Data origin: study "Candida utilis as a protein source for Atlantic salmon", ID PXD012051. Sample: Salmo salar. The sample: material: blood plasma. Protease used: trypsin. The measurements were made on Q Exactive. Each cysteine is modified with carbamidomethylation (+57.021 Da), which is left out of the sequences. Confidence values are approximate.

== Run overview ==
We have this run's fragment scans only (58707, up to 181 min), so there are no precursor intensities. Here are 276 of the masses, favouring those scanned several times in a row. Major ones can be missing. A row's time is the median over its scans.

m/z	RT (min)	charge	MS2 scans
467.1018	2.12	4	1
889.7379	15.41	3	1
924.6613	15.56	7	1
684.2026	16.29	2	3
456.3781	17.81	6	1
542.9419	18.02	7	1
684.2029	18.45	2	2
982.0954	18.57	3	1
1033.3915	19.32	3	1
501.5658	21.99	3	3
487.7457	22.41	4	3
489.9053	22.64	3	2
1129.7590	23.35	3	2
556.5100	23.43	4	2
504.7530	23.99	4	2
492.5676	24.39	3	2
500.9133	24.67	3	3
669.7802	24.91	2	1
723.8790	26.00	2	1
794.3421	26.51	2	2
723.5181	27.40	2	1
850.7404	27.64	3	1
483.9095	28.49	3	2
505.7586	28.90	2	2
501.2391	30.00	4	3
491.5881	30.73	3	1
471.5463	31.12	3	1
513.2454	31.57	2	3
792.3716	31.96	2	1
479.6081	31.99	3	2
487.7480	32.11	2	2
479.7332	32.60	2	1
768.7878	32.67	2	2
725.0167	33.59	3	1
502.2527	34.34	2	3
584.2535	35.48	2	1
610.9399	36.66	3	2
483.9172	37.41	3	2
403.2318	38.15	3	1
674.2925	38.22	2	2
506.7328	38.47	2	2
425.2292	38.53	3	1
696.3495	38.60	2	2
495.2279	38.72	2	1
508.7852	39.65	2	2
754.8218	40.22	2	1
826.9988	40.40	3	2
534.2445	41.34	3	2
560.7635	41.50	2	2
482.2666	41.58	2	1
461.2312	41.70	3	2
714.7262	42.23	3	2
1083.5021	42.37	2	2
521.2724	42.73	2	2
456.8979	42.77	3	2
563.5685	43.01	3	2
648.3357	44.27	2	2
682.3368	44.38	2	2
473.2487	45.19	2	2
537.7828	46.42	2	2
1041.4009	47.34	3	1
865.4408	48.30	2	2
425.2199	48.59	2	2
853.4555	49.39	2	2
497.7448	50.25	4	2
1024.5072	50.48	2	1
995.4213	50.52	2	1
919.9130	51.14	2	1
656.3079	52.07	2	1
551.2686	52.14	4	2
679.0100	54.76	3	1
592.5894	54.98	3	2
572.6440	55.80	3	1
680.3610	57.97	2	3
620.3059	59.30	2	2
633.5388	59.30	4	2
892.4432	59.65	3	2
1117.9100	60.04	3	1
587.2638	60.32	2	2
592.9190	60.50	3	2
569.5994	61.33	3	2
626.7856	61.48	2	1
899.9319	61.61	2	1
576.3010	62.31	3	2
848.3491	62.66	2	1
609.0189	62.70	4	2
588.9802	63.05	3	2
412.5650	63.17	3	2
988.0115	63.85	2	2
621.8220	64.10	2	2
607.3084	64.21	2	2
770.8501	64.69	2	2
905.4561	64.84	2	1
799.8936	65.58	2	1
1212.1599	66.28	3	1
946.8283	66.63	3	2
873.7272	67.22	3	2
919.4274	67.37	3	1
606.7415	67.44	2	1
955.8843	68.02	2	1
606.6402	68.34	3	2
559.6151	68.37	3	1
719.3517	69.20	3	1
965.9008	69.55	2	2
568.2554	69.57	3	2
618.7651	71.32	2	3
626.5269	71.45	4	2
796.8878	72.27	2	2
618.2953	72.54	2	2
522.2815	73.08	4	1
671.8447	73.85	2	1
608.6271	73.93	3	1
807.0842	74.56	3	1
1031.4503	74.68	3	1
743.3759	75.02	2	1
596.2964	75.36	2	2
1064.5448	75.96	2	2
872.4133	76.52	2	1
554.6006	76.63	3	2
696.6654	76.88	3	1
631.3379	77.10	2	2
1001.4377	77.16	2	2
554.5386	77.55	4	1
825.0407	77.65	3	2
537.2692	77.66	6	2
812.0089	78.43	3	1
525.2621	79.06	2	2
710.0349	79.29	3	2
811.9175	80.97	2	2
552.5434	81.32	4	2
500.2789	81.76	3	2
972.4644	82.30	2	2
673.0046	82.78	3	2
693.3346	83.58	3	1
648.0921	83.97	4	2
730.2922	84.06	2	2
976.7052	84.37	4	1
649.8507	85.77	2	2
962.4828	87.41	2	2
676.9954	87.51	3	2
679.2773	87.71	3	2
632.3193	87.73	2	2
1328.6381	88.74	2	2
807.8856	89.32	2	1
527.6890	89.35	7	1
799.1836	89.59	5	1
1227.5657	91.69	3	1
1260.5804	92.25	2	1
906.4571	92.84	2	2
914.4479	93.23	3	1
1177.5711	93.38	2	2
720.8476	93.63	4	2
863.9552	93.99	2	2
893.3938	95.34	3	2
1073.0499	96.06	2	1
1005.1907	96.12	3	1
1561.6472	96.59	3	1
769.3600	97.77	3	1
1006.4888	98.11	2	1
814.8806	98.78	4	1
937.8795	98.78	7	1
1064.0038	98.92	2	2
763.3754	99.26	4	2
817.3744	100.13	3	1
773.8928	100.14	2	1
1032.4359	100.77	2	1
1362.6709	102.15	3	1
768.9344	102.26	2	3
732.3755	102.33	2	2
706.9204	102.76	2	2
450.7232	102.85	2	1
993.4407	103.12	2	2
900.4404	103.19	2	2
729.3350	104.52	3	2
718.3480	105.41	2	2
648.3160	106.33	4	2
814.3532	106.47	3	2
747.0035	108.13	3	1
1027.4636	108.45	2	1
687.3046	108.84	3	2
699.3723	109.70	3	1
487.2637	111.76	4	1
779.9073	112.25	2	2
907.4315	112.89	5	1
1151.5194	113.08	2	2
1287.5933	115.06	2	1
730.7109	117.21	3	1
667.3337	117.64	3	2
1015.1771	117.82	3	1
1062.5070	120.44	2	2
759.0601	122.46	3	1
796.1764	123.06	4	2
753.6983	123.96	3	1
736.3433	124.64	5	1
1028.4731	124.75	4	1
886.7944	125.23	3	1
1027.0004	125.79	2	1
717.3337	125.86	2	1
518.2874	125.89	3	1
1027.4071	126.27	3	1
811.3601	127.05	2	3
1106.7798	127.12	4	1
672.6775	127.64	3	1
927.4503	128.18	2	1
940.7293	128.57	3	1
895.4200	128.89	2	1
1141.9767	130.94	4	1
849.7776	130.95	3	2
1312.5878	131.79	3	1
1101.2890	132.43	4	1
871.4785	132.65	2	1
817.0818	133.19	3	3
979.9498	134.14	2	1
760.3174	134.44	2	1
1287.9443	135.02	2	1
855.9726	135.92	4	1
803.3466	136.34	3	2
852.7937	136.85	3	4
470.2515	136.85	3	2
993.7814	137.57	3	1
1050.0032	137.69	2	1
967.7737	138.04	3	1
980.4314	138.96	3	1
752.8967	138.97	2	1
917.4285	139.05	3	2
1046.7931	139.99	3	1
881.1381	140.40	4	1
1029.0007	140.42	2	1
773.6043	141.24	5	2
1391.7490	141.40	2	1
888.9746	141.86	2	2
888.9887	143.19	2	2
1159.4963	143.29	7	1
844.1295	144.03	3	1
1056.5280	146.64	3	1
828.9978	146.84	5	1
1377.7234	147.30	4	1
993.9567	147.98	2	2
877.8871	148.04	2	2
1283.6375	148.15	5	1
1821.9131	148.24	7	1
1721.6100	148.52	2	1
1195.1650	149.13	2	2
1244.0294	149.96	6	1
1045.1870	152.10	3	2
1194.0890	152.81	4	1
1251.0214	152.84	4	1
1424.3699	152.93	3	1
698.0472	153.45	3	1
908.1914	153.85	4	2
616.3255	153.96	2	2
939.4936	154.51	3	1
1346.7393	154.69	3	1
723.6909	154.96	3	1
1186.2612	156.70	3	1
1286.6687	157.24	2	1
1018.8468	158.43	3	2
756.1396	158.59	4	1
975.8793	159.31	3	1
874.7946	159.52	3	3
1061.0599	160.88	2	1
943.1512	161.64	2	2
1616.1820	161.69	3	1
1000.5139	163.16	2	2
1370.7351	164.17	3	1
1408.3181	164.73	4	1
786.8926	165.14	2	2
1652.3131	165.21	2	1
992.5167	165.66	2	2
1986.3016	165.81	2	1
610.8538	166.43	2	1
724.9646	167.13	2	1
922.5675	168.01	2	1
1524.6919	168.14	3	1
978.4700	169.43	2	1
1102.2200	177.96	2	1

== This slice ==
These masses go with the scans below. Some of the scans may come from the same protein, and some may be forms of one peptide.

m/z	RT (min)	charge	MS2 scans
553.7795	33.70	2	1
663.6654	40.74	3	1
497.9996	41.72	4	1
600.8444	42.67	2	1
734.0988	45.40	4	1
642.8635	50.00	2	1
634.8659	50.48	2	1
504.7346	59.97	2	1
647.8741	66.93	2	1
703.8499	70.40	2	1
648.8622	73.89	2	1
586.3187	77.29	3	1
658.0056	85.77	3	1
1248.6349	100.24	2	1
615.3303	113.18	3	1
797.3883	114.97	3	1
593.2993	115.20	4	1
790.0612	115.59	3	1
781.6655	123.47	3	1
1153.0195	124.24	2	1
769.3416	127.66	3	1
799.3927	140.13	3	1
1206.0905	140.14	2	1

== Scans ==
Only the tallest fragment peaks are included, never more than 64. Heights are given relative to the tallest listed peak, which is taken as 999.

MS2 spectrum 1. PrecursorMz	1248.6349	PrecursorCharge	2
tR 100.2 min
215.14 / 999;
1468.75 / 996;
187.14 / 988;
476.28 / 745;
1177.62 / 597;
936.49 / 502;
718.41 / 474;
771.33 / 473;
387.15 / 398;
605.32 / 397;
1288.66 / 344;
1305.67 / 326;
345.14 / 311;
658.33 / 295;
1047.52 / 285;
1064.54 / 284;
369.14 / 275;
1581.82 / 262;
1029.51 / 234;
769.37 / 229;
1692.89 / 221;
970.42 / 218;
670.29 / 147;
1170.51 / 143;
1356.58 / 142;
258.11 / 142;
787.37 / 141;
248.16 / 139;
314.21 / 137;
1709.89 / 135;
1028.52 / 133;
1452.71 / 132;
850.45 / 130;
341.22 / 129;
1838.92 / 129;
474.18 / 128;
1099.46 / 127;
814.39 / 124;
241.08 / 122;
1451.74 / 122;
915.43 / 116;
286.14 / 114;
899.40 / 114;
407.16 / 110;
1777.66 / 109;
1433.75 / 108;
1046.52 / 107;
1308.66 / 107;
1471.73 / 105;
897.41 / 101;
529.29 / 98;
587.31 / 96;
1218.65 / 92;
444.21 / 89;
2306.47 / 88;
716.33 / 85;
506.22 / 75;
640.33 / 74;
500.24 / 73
What each peak is:
* 215.14 = b2
* 1468.75 = y12
* 187.14 = a2
* 476.28 = y4
* 1177.62 = y10
* 936.49 = y8
* 718.41 = y6
* 387.15 = int. QEE
* 605.32 = y5
* 1288.66 = y11-NH3
* 1305.67 = y11
* 345.14 = int. SQE
* 658.33 = b6
* 1047.52 = y9-NH3
* 1064.54 = y9
* 369.14 = int. QEE-H2O
* 1581.82 = y13
* 769.37 = b7-H2O
* 1692.89 = y14-NH3
* 258.11 = int. QE
* 787.37 = b7
* 314.21 = b3
* 1709.89 = y14
* 1028.52 = b9
* 1838.92 = y15
* 474.18 = int. SQEE
* 1451.74 = y12-NH3
* 915.43 = b8
* 1046.52 = y9-H2O
* 529.29 = b5
* 587.31 = y5-H2O
* 444.21 = int. VSQE
* 640.33 = b6-H2O
* 500.24 = int. EEQI
Matches:
  TIVSQEEQIYQLQSMLESNKK: 0.99
Source protein: Fibrinogen gamma chain (fgg, A0A1S3RF10)
Likely also present: GYGEVLTTCCGEAEAQTCFDTK/2 at m/z 1249.02, with y2 248.16, b4 407.16, b5 506.22, y6 771.33, y8 970.42, y9 1099.46, y10 1170.51

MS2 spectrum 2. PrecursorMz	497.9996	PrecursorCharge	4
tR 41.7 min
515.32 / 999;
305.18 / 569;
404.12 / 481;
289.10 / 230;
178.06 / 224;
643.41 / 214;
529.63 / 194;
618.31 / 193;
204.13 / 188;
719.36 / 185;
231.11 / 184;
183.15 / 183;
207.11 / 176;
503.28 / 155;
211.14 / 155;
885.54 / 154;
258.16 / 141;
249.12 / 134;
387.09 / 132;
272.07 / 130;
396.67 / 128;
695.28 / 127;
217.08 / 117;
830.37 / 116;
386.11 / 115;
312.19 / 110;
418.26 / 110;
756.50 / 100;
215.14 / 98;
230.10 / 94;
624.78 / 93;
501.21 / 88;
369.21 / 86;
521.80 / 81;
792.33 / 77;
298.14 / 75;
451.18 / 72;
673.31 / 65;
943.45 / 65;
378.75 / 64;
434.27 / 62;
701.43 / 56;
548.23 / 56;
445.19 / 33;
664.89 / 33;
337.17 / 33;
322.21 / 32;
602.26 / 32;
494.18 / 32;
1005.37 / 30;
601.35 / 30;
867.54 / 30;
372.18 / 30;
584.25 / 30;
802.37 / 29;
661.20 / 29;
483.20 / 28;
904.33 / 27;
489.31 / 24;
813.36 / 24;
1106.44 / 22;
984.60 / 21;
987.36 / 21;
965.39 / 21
What each peak is:
* 515.32 = y5
* 305.18 = y3
* 404.12 = b3
* 289.10 = b2
* 643.41 = y6
* 204.13 = y2
* 183.15 = int. PI-CO
* 211.14 = int. PI
* 885.54 = y8
* 258.16 = y5++
* 387.09 = b3-NH3
* 272.07 = b2-NH3
* 217.08 = int. DT
* 386.11 = b3-H2O
* 312.19 = int. PIT
* 418.26 = y4
* 756.50 = y7
* 215.14 = int. IT
* 501.21 = int. DPCK
* 369.21 = int. PITG
* 378.75 = y7++
* 434.27 = y8-H2O++
* 445.19 = int. DTVE
* 664.89 = y12++
* 322.21 = y6++
* 602.26 = int. PCKDT
* 494.18 = b8-H2O++
* 1005.37 = b8
* 661.20 = b5
* 904.33 = b7
* 984.60 = y9
* 987.36 = b8-H2O
Matches:
  CQDPCKDTVEIKPITGK: 0.99
Source protein: Fibrinogen gamma chain (fgg, A0A1S3RF10)

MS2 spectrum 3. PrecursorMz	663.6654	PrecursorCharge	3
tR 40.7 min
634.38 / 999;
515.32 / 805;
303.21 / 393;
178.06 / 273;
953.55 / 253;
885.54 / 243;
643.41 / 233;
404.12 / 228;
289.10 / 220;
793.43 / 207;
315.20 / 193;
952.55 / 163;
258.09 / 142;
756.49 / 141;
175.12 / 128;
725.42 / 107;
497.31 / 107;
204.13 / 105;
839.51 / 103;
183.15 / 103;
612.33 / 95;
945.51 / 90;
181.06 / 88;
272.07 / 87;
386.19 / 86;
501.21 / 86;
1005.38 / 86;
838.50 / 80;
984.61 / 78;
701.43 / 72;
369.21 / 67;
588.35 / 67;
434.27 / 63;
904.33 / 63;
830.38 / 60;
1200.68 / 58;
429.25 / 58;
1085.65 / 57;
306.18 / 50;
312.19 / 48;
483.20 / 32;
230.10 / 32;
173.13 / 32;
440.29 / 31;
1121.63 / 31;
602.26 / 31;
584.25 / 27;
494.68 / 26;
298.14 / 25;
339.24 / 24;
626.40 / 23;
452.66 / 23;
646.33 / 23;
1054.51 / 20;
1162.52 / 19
The same neutral mass as scan 2, at another charge. Recurring here: that scan's b7, b8, y2, y5, y6, y7, y8 and y9.
What each peak is:
* 515.32 = y5
* 885.54 = y8
* 643.41 = y6
* 404.12 = b3
* 289.10 = b2
* 793.43 = y14++
* 258.09 = int. PC
* 756.49 = y7
* 497.31 = y5-H2O
* 204.13 = y2
* 272.07 = b2-NH3
* 386.19 = int. PCK
* 501.21 = int. DPCK
* 1005.38 = b8
* 984.61 = y9
* 369.21 = int. PITG
* 434.27 = y8-H2O++
* 904.33 = b7
* 1200.68 = y11
* 1085.65 = y10
* 312.19 = int. PIT
* 230.10 = int. PC-CO
* 440.29 = int. KPIT
* 602.26 = int. PCKDT
* 494.68 = b8-NH3++
* 339.24 = int. IKP
* 452.66 = b7++
Matches:
  CQDPCKDTVEIKPITGK: 0.99
Source protein: Fibrinogen gamma chain (fgg, A0A1S3RF10)

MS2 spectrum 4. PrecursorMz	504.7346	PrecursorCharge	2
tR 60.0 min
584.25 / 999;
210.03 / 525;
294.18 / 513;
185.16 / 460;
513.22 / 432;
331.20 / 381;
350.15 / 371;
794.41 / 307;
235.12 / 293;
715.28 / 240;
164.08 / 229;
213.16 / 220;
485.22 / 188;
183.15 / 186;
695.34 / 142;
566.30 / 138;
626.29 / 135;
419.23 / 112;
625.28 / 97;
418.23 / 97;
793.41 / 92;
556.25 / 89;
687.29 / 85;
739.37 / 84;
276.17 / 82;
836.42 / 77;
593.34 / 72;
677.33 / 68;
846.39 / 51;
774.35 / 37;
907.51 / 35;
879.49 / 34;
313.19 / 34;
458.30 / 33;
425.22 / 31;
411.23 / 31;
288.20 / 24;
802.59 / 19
What each peak is:
* 584.25 = b5
* 294.18 = y2
* 513.22 = b4
* 350.15 = b3
* 235.12 = b2
* 715.28 = b6
* 164.08 = b1
* 556.25 = a5
* 687.29 = a6
* 276.17 = y2-H2O
* 774.35 = y6
* 425.22 = y3
Matches:
  [Delta:H(2)C(2)]-HADYAMFK: 0.90
Source protein: Fibrinogen gamma chain (fgg, A0A1S3RF10)

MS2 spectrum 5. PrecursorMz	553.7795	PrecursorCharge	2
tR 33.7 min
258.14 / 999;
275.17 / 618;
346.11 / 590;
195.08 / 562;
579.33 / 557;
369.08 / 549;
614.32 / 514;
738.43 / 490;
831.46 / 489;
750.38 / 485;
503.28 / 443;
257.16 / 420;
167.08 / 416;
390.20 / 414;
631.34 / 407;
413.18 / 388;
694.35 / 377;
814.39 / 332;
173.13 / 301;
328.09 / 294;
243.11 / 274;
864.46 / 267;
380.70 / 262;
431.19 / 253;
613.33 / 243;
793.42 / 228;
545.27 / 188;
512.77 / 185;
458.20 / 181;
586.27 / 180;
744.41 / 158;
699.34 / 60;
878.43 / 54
What each peak is:
* 258.14 = y2-NH3
* 275.17 = y2
* 346.11 = b3-NH3
* 614.32 = y5-NH3
* 831.46 = y7
* 503.28 = y4
* 257.16 = y2-H2O
* 390.20 = y3
* 631.34 = y5
* 613.33 = y5-H2O
* 545.27 = precursor-NH3++
* 458.20 = b4-H2O
* 586.27 = b5-H2O
* 699.34 = b6-H2O
Matches:
  QM[Oxidation]SIQLDQK: 0.99
Source protein: Fibrinogen gamma chain (fgg, A0A1S3RF10)

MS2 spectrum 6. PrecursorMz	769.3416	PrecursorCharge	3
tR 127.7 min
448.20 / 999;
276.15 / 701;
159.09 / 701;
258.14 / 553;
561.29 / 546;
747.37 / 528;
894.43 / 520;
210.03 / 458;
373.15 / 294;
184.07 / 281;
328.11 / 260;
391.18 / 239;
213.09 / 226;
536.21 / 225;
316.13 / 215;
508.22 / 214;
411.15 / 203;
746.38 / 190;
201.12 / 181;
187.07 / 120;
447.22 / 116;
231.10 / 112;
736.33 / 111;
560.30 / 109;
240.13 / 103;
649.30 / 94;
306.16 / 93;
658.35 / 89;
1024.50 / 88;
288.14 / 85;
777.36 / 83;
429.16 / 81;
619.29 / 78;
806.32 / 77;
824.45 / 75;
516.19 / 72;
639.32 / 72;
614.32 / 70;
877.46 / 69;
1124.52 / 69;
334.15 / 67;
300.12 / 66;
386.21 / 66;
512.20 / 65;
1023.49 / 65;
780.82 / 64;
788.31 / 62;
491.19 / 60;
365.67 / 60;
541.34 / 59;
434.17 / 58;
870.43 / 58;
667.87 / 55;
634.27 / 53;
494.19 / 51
What each peak is:
* 448.20 = y4
* 276.15 = y2
* 159.09 = imm W
* 258.14 = y2-H2O
* 561.29 = y5
* 747.37 = y6
* 894.43 = y7
* 373.15 = b4-H2O
* 328.11 = int. PDD
* 391.18 = y3
* 213.09 = int. PD
* 536.21 = b5-H2O
* 316.13 = b3-H2O
* 201.12 = int. LS
* 187.07 = b2
* 231.10 = int. TE
* 736.33 = b7-H2O
* 649.30 = b6-H2O
* 306.16 = int. FW-CO
* 429.16 = int. PDDT
* 1124.52 = y9
* 334.15 = int. FW
* 300.12 = int. SPD
* 365.67 = y6-NH3++
Matches:
  EGFGYLSPDDTTEFWLGN[Deamidated]EK: 0.90
Source protein: Fibrinogen gamma chain (fgg, A0A1S3RF10)

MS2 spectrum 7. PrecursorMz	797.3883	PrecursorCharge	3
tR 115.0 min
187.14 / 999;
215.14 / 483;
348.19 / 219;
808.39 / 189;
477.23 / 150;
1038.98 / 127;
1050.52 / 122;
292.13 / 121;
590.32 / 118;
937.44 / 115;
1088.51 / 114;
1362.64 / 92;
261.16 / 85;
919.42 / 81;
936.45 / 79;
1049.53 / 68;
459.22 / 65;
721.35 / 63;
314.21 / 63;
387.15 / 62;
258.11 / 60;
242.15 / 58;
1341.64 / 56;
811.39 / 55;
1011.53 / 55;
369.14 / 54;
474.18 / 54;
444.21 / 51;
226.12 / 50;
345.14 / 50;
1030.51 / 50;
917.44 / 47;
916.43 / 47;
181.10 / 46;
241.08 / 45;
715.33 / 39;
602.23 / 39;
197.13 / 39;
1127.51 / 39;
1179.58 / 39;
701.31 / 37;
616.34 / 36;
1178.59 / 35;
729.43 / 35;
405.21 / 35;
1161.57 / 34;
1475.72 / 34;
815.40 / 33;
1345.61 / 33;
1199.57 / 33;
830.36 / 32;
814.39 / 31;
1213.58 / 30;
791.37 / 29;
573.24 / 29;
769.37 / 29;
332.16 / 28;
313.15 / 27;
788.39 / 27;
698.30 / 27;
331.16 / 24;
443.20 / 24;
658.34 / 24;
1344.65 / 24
Compared with scan 1, this peptide measures about 106.11 Da lighter. The peaks in common include that scan's b2, b3 and b6.
What each peak is:
* 187.14 = a2
* 215.14 = b2
* 348.19 = y3
* 808.39 = y7
* 477.23 = y4
* 1038.98 = y17++
* 1050.52 = b9
* 292.13 = int. YQ
* 590.32 = y5
* 937.44 = b8
* 1088.51 = y18++
* 261.16 = y2
* 919.42 = b8-H2O
* 936.45 = y8
* 1049.53 = y9
* 459.22 = y4-H2O
* 721.35 = y6
* 314.21 = b3
* 258.11 = int. QE
* 242.15 = int. QI
* 1341.64 = b11
* 444.21 = int. VSQE
* 345.14 = int. SQE
* 197.13 = b2-H2O
* 405.21 = int. QIY
* 1213.58 = b10
* 791.37 = b7-H2O
* 331.16 = y3-NH3
* 658.34 = b6
Matches:
  TIVSQEEQIYQLQSMLESNK with a sodium ion in place of a proton (+21.982 Da) (unlocalised): 0.90
Source protein: Fibrinogen gamma chain (fgg, A0A1S3RF10)

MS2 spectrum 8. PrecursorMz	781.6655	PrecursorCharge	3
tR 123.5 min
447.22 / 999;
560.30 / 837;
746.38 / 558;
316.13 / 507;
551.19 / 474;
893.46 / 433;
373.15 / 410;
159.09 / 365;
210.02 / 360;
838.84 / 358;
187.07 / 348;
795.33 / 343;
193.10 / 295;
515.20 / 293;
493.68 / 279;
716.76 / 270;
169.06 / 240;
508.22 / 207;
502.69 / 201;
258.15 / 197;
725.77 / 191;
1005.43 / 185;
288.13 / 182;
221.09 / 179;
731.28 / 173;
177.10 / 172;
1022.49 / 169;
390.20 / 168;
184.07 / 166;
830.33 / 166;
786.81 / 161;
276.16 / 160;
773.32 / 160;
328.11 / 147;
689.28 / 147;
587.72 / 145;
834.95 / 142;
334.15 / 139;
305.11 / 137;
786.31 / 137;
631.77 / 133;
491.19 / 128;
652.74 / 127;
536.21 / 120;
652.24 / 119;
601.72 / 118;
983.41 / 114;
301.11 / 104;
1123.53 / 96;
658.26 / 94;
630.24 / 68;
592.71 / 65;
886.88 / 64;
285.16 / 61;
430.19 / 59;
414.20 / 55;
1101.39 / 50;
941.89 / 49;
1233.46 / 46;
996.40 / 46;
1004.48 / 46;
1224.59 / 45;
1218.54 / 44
What each peak is:
* 447.22 = y4
* 560.30 = y5
* 746.38 = y6
* 316.13 = b3-H2O
* 893.46 = y7
* 373.15 = b4-H2O
* 159.09 = imm W
* 838.84 = y14++
* 187.07 = b2
* 795.33 = y13++
* 193.10 = int. GY-CO
* 169.06 = b2-H2O
* 258.15 = y2-H2O
* 1005.43 = y17++
* 221.09 = int. GY
* 1022.49 = y8
* 390.20 = y3
* 830.33 = y14-NH3++
* 786.81 = y13-NH3++
* 276.16 = y2
* 689.28 = y11++
* 334.15 = int. FW
* 786.31 = y13-H2O++
* 536.21 = b5-H2O
* 301.11 = int. GNE
* 1123.53 = y9
* 886.88 = y15-NH3++
* 285.16 = int. LGN
* 430.19 = y4-NH3
* 414.20 = int. LGNE
* 1101.39 = b10-H2O
* 1004.48 = y8-H2O
* 1224.59 = y10
Matches:
  EGFGYLSPDDTTEFWLGNEK, carrying a potassium ion in place of a proton (+37.956 Da) at an undetermined site: 0.90
Source protein: Fibrinogen gamma chain (fgg, A0A1S3RF10)

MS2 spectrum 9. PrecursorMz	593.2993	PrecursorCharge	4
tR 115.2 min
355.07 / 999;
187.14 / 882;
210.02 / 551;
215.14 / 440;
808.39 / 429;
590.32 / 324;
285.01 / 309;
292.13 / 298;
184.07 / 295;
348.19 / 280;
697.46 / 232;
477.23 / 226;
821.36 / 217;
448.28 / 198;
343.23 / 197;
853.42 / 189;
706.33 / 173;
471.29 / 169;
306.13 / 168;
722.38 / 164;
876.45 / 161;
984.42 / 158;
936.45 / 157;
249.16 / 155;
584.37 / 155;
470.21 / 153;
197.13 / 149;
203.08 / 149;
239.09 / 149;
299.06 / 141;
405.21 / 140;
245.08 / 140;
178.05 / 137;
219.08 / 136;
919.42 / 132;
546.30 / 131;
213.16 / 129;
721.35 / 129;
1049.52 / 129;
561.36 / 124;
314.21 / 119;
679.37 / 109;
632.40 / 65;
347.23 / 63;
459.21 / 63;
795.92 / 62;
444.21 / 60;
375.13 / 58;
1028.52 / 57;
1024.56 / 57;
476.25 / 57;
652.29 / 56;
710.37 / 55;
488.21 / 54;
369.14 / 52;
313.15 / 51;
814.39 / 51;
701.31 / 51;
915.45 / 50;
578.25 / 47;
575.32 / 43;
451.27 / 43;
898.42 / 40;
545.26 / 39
What each peak is:
* 187.14 = a2
* 215.14 = b2
* 808.39 = y7
* 590.32 = y5
* 348.19 = y3
* 477.23 = y4
* 936.45 = y8
* 197.13 = b2-H2O
* 405.21 = int. QIY
* 919.42 = y8-NH3
* 721.35 = y6
* 1049.52 = y9
* 314.21 = b3
* 459.21 = y4-H2O
* 1028.52 = b9
* 915.45 = b8
* 898.42 = b8-NH3
Matches:
  TIVSQEEQIYQLQSMLESNK with an M+2 precursor: 0.98
Source protein: Fibrinogen gamma chain (fgg, A0A1S3RF10)

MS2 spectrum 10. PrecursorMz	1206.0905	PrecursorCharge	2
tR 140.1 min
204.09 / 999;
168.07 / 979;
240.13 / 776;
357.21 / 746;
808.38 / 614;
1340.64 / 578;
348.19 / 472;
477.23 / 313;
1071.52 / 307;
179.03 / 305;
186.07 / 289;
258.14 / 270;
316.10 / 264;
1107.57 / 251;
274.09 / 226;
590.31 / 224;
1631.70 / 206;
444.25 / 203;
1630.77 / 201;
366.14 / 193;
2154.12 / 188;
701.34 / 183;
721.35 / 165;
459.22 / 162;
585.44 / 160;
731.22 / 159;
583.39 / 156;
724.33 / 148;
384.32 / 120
Against scan 7, the neutral mass is about 21.02 Da heavier. Recurring here: scan 7's y3, y4, y5, y6 and y7.
What each peak is:
* 240.13 = b2-H2O
* 357.21 = b3
* 808.38 = y7
* 1340.64 = y11
* 348.19 = y3
* 477.23 = y4
* 1071.52 = b9
* 258.14 = b2
* 590.31 = y5
* 444.25 = b4
* 701.34 = b6
* 721.35 = y6
* 459.22 = y4-H2O
Matches:
  [Carbamyl]-TIVSQEEQIYQLQSMLESNK: 0.90
Source protein: Fibrinogen gamma chain (fgg, A0A1S3RF10)

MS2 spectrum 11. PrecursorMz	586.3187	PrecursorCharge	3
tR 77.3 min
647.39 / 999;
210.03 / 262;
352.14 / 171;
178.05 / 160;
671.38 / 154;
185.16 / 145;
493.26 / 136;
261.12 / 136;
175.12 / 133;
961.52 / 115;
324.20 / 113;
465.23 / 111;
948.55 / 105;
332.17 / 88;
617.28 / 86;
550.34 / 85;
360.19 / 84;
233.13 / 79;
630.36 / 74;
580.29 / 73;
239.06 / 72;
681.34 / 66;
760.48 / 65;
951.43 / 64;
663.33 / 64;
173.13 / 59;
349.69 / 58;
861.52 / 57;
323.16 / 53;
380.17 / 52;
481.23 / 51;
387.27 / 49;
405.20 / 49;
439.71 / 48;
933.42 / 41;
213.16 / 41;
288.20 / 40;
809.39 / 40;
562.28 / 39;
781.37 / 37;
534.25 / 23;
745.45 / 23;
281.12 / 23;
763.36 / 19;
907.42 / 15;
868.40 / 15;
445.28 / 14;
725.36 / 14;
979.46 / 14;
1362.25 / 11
What each peak is:
* 647.39 = y5
* 671.38 = y12-H2O++
* 185.16 = int. VL-CO
* 493.26 = b4-H2O
* 261.12 = int. PY
* 175.12 = y1
* 324.20 = y5++
* 948.55 = y8
* 332.17 = b6-H2O++
* 550.34 = y4
* 360.19 = int. PYV
* 233.13 = int. PY-CO
* 630.36 = y5-NH3
* 580.29 = b5
* 681.34 = b6
* 663.33 = b6-H2O
* 861.52 = y7
* 380.17 = b3-H2O
* 387.27 = y3
* 405.20 = b7++
* 439.71 = b8-H2O++
* 213.16 = int. VL
* 288.20 = y2
* 809.39 = b7
* 562.28 = b5-H2O
* 979.46 = b9-H2O
Matches:
  M[Oxidation]HLLS[Dehydrated]TQSTIPYVLR: 0.30
  M[Oxidation]HLLST[Dehydrated]QSTIPYVLR: 0.05
Source protein: Fibrinogen gamma chain (fgg, A0A1S3RF10), if the peptide is right

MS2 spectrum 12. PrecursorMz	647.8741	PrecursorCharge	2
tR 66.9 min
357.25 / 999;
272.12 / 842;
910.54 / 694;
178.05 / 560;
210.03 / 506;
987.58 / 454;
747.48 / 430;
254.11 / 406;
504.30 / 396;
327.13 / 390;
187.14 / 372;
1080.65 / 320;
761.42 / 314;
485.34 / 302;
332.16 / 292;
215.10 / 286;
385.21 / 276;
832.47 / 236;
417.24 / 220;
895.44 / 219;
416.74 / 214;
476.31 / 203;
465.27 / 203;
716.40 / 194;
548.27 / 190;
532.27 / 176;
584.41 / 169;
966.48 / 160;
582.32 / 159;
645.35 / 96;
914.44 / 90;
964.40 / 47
What each peak is:
* 357.25 = y3
* 272.12 = b3
* 910.54 = y7
* 747.48 = y6
* 254.11 = b3-H2O
* 327.13 = int. YY
* 1080.65 = y9
* 485.34 = y4
* 215.10 = b2
* 385.21 = b4
* 548.27 = b5
* 584.41 = y5
Matches:
  [Delta:H(2)C(2)]-TSGLYYVKPLK: 0.85
Source protein: Fibrinogen gamma chain (fgg, A0A1S3RF10)

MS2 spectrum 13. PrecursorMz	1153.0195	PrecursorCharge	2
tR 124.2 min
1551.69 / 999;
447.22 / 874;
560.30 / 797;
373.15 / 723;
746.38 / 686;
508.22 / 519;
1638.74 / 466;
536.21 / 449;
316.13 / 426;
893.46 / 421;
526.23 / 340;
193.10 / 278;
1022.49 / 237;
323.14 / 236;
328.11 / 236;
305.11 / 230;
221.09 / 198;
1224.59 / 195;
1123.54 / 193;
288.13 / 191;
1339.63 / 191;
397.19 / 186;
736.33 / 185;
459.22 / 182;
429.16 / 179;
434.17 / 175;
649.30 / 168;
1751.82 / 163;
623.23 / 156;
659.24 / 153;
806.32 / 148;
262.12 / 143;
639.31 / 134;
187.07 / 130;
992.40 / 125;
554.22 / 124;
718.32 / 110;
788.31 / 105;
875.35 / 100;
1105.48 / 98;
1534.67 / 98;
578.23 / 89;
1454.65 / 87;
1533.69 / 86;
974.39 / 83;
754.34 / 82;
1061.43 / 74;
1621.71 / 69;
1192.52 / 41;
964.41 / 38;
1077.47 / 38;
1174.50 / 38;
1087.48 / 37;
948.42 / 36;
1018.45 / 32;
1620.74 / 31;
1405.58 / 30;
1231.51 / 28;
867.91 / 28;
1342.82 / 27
Relative to scan 6, this peptide measures about 0.98 Da lighter. Recurring here: that scan's b2. Moved by the same mass: scan 6's y4 to 447.22, y5 to 560.30, y6 to 746.38, y7 to 893.46, y9 to 1123.54.
What each peak is:
* 1551.69 = y13
* 447.22 = y4
* 560.30 = y5
* 373.15 = b4-H2O
* 746.38 = y6
* 1638.74 = y14
* 536.21 = b5-H2O
* 316.13 = b3-H2O
* 893.46 = y7
* 526.23 = a5
* 193.10 = int. GY-CO
* 1022.49 = y8
* 328.11 = int. PDD
* 221.09 = int. GY
* 1224.59 = y10
* 1123.54 = y9
* 1339.63 = y11
* 736.33 = b7-H2O
* 429.16 = int. PDDT
* 649.30 = b6-H2O
* 1751.82 = y15
* 262.12 = int. GFG
* 187.07 = b2
* 554.22 = b5
* 1534.67 = y13-NH3
* 1454.65 = y12
* 1533.69 = y13-H2O
* 754.34 = b7
* 1621.71 = y14-NH3
* 948.42 = b9-H2O
* 1620.74 = y14-H2O
* 867.91 = y15-NH3++
Matches:
  EGFGYLSPDDTTEFWLGNEK: 0.99
Source protein: Fibrinogen gamma chain (fgg, A0A1S3RF10)

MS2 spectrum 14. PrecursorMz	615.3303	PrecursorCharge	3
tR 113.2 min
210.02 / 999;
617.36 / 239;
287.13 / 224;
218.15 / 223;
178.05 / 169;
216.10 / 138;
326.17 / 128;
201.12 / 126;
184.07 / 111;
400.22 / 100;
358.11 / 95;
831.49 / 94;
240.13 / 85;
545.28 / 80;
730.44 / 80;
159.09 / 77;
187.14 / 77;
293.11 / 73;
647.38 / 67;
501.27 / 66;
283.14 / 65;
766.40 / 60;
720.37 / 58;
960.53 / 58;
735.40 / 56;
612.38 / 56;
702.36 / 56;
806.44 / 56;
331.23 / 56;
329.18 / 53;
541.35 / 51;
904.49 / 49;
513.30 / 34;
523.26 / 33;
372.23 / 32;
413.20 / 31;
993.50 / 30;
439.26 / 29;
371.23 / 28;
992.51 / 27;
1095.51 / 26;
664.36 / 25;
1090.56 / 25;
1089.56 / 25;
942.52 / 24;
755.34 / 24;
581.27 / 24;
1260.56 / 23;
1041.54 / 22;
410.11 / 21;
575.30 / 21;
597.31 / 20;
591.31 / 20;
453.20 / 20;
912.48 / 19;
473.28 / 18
What each peak is:
* 617.36 = y6
* 287.13 = int. SQA
* 218.15 = y2
* 201.12 = y2-NH3
* 400.22 = int. ISQA
* 831.49 = y8
* 240.13 = b2-H2O
* 730.44 = y7
* 720.37 = b6
* 960.53 = y9
* 702.36 = b6-H2O
* 331.23 = y3
* 329.18 = int. ISQ
* 513.30 = y5-NH3
* 371.23 = b3
* 1095.51 = b9-H2O
* 942.52 = y9-H2O
Matches:
  EKLMAFYETISQAIKA with an M+1 precursor: 0.90
Source protein: Apolipoprotein A-I (APOA1, B5XBH3)

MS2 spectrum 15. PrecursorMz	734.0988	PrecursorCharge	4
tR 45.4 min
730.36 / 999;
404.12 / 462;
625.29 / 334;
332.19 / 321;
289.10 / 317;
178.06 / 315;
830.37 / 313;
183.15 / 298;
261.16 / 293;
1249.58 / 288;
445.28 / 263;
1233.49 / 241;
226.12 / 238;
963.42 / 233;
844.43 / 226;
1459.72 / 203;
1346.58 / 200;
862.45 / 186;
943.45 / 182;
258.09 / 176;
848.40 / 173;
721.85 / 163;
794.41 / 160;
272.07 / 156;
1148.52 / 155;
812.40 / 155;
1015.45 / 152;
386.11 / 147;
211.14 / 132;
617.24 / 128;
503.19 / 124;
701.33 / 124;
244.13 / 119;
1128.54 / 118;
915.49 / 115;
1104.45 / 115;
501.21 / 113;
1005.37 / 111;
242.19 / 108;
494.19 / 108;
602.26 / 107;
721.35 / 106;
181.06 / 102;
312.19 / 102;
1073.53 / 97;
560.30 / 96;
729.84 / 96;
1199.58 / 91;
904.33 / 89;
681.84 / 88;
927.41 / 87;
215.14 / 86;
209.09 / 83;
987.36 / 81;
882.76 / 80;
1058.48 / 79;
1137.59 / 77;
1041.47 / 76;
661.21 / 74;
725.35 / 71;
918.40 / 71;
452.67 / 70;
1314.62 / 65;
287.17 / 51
Compared with scan 3, this peptide measures about 944.39 Da heavier. The peaks in common include scan 3's b2, b3, b7, b7++ and b8. Shifted by that mass: scan 3's y2 to 1148.52 (y10 here), y5 to 1459.72 (y13 here).
What each peak is:
* 730.36 = y13++
* 404.12 = b3
* 625.29 = y11++
* 332.19 = y3
* 289.10 = b2
* 830.37 = b21+++
* 183.15 = int. PI-CO
* 261.16 = y2
* 1249.58 = y11
* 445.28 = y4
* 1233.49 = b10
* 963.42 = y8
* 1459.72 = y13
* 1346.58 = b11
* 258.09 = int. PC
* 848.40 = y7
* 721.85 = y13-NH3++
* 794.41 = y14++
* 272.07 = b2-NH3
* 1148.52 = y10
* 386.11 = b3-H2O
* 211.14 = int. PI
* 617.24 = b10++
* 503.19 = b8++
* 701.33 = int. PCKDTV
* 244.13 = y2-NH3
* 1104.45 = b9
* 501.21 = int. DPCK
* 1005.37 = b8
* 242.19 = int. IK
* 494.19 = b8-H2O++
* 602.26 = int. PCKDT
* 721.35 = y13-H2O++
* 312.19 = int. PIT
* 560.30 = y5
* 729.84 = precursor-NH3++++
* 904.33 = b7
* 681.84 = y12++
* 215.14 = int. IT
* 987.36 = b8-H2O
* 661.21 = b5
* 452.67 = b7++
* 287.17 = int. TGK
Matches:
  CQDPCKDTVEIKPITGKDCQDIANK: 0.99
Source protein: Fibrinogen gamma chain (fgg, A0A1S3RF10)

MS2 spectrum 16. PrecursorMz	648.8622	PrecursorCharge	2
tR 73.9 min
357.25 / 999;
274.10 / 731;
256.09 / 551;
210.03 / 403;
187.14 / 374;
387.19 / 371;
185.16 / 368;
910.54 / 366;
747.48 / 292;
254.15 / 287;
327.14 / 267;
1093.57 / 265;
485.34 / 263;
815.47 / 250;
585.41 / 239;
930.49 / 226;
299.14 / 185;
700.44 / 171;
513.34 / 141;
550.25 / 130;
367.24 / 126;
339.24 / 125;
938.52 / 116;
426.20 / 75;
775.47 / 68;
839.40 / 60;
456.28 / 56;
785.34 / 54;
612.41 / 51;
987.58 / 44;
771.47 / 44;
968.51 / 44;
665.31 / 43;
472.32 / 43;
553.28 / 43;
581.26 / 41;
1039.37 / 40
Relative to scan 12, the neutral mass is about 1.98 Da heavier. Shared peaks include that scan's y3, y4, y6 and y7. Moved by the same mass: that scan's b3 to 274.10, b4 to 387.19, b5 to 550.25.
What each peak is:
* 357.25 = y3
* 274.10 = b3
* 256.09 = b3-H2O
* 387.19 = b4
* 910.54 = y7
* 747.48 = y6
* 327.14 = int. YY
* 485.34 = y4
* 299.14 = int. YY-CO
* 550.25 = b5
* 339.24 = y3-H2O
* 426.20 = int. YYV
Matches:
  [Formyl]-TSGLYYVKPLK: 0.85
Source protein: Fibrinogen gamma chain (fgg, A0A1S3RF10)

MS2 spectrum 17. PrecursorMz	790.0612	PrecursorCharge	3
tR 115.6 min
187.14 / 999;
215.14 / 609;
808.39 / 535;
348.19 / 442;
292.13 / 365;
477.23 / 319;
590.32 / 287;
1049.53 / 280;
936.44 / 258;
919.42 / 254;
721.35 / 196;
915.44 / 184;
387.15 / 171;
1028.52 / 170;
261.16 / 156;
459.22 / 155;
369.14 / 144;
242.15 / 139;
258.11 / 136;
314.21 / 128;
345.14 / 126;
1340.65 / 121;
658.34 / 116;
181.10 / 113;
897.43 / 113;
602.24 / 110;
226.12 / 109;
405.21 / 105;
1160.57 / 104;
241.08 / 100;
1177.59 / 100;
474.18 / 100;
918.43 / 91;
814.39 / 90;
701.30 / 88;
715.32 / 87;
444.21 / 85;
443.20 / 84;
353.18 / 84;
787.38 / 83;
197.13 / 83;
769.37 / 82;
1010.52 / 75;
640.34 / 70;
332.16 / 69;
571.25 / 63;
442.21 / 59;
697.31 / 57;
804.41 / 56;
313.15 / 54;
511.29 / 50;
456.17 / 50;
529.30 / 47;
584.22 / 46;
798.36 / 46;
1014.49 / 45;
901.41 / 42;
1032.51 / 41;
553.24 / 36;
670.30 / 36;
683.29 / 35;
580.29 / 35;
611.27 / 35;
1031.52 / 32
Against scan 7, the neutral mass is about 21.98 Da lighter. Recurring here: that scan's y2, y3, y4, y5, y6, y7, y8 and y9. Shifted by that mass: that scan's b8 to 915.44, b9 to 1028.52.
What each peak is:
* 187.14 = a2
* 215.14 = b2
* 808.39 = y7
* 348.19 = y3
* 292.13 = int. YQ
* 477.23 = y4
* 590.32 = y5
* 1049.53 = y9
* 936.44 = y8
* 919.42 = y8-NH3
* 721.35 = y6
* 915.44 = b8
* 387.15 = int. QEE
* 1028.52 = b9
* 261.16 = y2
* 459.22 = y4-H2O
* 369.14 = int. QEE-H2O
* 242.15 = int. QI
* 258.11 = int. QE
* 314.21 = b3
* 345.14 = int. SQE
* 1340.65 = y11
* 658.34 = b6
* 897.43 = b8-H2O
* 405.21 = int. QIY
* 1160.57 = y10-NH3
* 1177.59 = y10
* 474.18 = int. SQEE
* 918.43 = y8-H2O
* 444.21 = int. VSQE
* 787.38 = b7
* 197.13 = b2-H2O
* 769.37 = b7-H2O
* 1010.52 = b9-H2O
* 640.34 = b6-H2O
* 332.16 = int. SML
* 511.29 = b5-H2O
* 529.30 = b5
* 1032.51 = y9-NH3
* 580.29 = y10-H2O++
* 1031.52 = y9-H2O
Matches:
  TIVSQEEQIYQLQSMLESNK: 0.99
Source protein: Fibrinogen gamma chain (fgg, A0A1S3RF10)

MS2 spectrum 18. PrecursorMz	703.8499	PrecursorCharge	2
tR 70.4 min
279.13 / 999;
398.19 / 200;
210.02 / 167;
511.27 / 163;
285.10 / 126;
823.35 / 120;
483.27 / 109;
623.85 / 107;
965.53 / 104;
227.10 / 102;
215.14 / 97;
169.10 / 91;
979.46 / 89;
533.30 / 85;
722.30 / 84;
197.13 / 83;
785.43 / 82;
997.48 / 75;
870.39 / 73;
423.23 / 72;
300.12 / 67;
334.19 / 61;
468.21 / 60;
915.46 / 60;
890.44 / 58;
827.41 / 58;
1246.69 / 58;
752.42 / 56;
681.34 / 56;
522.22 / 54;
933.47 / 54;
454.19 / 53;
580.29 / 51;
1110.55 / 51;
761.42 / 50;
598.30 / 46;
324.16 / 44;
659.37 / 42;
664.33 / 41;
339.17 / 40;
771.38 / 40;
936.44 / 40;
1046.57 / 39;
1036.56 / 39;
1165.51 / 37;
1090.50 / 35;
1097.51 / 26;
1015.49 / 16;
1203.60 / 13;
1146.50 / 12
What each peak is:
* 279.13 = y2
* 398.19 = b3
* 511.27 = b4
* 285.10 = b2
* 215.14 = int. TI
* 197.13 = int. TI-H2O
* 997.48 = b9-H2O
* 334.19 = b3-CH4SO
* 827.41 = b7
* 681.34 = b6-H2O
* 580.29 = y5
* 1110.55 = b10-H2O
* 598.30 = b5
* 1015.49 = b9
Matches:
  M[Oxidation]HLLSTQSTIPY: 0.85
  MH[Oxidation]LLSTQSTIPY: 0.15
Source protein: Fibrinogen gamma chain (fgg, A0A1S3RF10)

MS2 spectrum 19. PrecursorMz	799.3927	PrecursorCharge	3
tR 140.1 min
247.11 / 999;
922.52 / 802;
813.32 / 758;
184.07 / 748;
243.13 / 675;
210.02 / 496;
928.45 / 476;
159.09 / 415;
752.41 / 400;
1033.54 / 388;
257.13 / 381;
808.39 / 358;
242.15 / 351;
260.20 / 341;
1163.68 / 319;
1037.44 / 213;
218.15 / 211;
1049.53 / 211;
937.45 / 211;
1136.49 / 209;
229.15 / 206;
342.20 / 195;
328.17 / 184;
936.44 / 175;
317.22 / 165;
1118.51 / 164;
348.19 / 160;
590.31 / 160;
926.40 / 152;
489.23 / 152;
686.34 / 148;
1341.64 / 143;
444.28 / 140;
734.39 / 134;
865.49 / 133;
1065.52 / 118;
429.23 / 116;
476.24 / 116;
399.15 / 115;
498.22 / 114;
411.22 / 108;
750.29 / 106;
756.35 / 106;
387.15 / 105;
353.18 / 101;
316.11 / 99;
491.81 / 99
What each peak is:
* 243.13 = b2
* 808.39 = y7
* 1049.53 = y9
* 342.20 = b3
* 936.44 = y8
* 348.19 = y3
* 590.31 = y5
* 926.40 = b8-NH3
* 686.34 = b6
* 429.23 = b4
* 411.22 = b4-H2O
Matches:
  [Formyl]-TIVSQEEQIYQLQSMLESNK: 0.35
Source protein: Fibrinogen gamma chain (fgg, A0A1S3RF10), if the peptide is right

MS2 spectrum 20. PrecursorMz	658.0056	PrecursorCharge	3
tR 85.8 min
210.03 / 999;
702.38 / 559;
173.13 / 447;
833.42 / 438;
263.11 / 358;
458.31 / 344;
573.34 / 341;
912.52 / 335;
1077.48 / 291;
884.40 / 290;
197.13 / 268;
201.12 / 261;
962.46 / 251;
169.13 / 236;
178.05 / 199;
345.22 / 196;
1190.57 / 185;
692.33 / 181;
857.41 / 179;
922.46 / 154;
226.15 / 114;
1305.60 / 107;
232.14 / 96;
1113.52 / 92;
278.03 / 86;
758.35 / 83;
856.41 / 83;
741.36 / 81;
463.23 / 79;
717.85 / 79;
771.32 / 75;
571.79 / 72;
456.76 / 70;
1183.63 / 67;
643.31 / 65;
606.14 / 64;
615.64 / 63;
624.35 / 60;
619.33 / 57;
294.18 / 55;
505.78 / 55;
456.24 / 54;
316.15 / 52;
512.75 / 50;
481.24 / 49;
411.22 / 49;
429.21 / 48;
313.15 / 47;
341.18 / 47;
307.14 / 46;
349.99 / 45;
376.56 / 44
What each peak is:
* 702.38 = y6
* 833.42 = y7
* 458.31 = y4
* 573.34 = y5
* 1077.48 = y9
* 962.46 = y8
* 345.22 = y3
* 1190.57 = y10
* 922.46 = y16++
* 226.15 = b2
* 1305.60 = y11
* 232.14 = y2
* 505.78 = b9++
Matches:
  KPVVDKDLDEMEDILGR: 0.99
Source protein: Fibrinogen gamma chain (fgg, A0A1S3RF10)

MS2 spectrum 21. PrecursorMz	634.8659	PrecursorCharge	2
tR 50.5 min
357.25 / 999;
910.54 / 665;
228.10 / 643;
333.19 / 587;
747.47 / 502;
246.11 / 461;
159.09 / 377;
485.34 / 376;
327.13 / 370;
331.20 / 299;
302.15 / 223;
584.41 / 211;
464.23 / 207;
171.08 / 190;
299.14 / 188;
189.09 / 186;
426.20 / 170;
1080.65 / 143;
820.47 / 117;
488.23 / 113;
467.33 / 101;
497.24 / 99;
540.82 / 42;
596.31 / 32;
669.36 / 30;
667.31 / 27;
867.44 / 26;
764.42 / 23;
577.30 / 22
Compared with scan 12, the neutral mass is about 26.02 Da lighter. The peaks in common include scan 12's y3, y4, y5, y6, y7 and y9. Shifted by that mass: that scan's b2 to 189.09, b3 to 246.11.
What each peak is:
* 357.25 = y3
* 910.54 = y7
* 228.10 = b3-H2O
* 747.47 = y6
* 246.11 = b3
* 485.34 = y4
* 327.13 = int. YY
* 584.41 = y5
* 171.08 = b2-H2O
* 299.14 = int. YY-CO
* 189.09 = b2
* 426.20 = int. YYV
* 1080.65 = y9
* 467.33 = y4-H2O
* 540.82 = y9++
* 667.31 = b6-H2O
Matches:
  TSGLYYVKPLK: 0.99
Source protein: Fibrinogen gamma chain (fgg, A0A1S3RF10)

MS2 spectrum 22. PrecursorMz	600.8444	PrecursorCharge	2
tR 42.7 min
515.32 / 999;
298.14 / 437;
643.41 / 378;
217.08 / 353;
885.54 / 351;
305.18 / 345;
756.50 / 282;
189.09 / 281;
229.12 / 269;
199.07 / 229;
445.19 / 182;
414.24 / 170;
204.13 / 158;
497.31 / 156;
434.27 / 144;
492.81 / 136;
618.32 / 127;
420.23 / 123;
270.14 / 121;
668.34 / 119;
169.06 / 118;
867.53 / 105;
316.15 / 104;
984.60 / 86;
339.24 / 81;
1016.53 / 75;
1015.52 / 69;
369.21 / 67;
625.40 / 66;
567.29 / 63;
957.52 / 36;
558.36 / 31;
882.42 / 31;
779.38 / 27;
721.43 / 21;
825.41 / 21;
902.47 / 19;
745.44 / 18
Relative to scan 2, the neutral mass is about 788.30 Da lighter. Recurring here: scan 2's y2, y3, y5, y6, y7, y8 and y9. Shifted by that mass: scan 2's b8 to 217.08 (b2 here).
What each peak is:
* 515.32 = y5
* 298.14 = b3-H2O
* 643.41 = y6
* 217.08 = b2
* 885.54 = y8
* 305.18 = y3
* 756.50 = y7
* 189.09 = a2
* 229.12 = int. VE
* 199.07 = b2-H2O
* 445.19 = b4
* 204.13 = y2
* 497.31 = y5-H2O
* 434.27 = y8-H2O++
* 492.81 = y9++
* 867.53 = y8-H2O
* 316.15 = b3
* 984.60 = y9
* 339.24 = int. IKP
* 369.21 = int. PITG
* 625.40 = y6-H2O
Matches:
  DTVEIKPITGK: 0.99
Source protein: Fibrinogen gamma chain (fgg, A0A1S3RF10)

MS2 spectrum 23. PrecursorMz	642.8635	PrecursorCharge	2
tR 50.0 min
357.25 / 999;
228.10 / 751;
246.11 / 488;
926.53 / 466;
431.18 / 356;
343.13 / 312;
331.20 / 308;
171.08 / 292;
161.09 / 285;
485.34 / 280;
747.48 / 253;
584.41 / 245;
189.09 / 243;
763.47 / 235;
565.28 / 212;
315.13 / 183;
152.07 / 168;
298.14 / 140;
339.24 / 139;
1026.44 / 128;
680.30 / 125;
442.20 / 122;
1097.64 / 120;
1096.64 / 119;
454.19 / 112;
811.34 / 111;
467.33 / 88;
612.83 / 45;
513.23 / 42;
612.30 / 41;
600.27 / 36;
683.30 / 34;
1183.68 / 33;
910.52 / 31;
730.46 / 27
What each peak is: no ion series assigned
Matches: not identified

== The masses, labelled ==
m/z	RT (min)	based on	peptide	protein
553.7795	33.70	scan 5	QM[Oxidation]SIQLDQK	fgg
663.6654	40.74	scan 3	CQDPCKDTVEIKPITGK	fgg
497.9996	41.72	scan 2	CQDPCKDTVEIKPITGK	fgg
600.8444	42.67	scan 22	DTVEIKPITGK	fgg
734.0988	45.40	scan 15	CQDPCKDTVEIKPITGKDCQDIANK	fgg
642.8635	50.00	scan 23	unlabelled	-
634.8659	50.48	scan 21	TSGLYYVKPLK	fgg
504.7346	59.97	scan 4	[Delta:H(2)C(2)]-HADYAMFK	fgg
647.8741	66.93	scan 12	[Delta:H(2)C(2)]-TSGLYYVKPLK	fgg
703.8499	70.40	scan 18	M[Oxidation]HLLSTQSTIPY (site uncertain)	fgg
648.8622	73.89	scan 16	[Formyl]-TSGLYYVKPLK	fgg
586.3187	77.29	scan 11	M[Oxidation]HLLS[Dehydrated]TQSTIPYVLR (only a guess)	fgg, if the peptide is right
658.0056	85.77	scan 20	KPVVDKDLDEMEDILGR	fgg
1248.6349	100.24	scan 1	TIVSQEEQIYQLQSMLESNKK	fgg
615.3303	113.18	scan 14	EKLMAFYETISQAIKA with an M+1 precursor	APOA1
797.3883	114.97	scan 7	TIVSQEEQIYQLQSMLESNK plus a sodium ion in place of a proton (+21.982 Da), site not determined	fgg
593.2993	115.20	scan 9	TIVSQEEQIYQLQSMLESNK with an M+2 precursor	fgg
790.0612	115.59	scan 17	TIVSQEEQIYQLQSMLESNK	fgg
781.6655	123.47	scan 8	EGFGYLSPDDTTEFWLGNEK with a potassium ion in place of a proton (+37.956 Da) (unlocalised)	fgg
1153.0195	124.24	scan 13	EGFGYLSPDDTTEFWLGNEK	fgg
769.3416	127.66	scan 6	EGFGYLSPDDTTEFWLGN[Deamidated]EK	fgg
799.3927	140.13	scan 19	[Formyl]-TIVSQEEQIYQLQSMLESNK (only a guess)	fgg, if the peptide is right
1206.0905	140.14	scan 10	[Carbamyl]-TIVSQEEQIYQLQSMLESNK	fgg

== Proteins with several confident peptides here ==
- Scans 1, 2, 3, 4, 5, 6, 7, 8, 9, 10, 12, 13, 15, 16, 17, 18, 20, 21 and 22: 11 peptides of Fibrinogen gamma chain (fgg, A0A1S3RF10). These scans cover residues 55-71, 118-138, 145-178, 182-192, 232-263 and 278-285 of its 429 residues. Scans 11 and 19 may belong here too.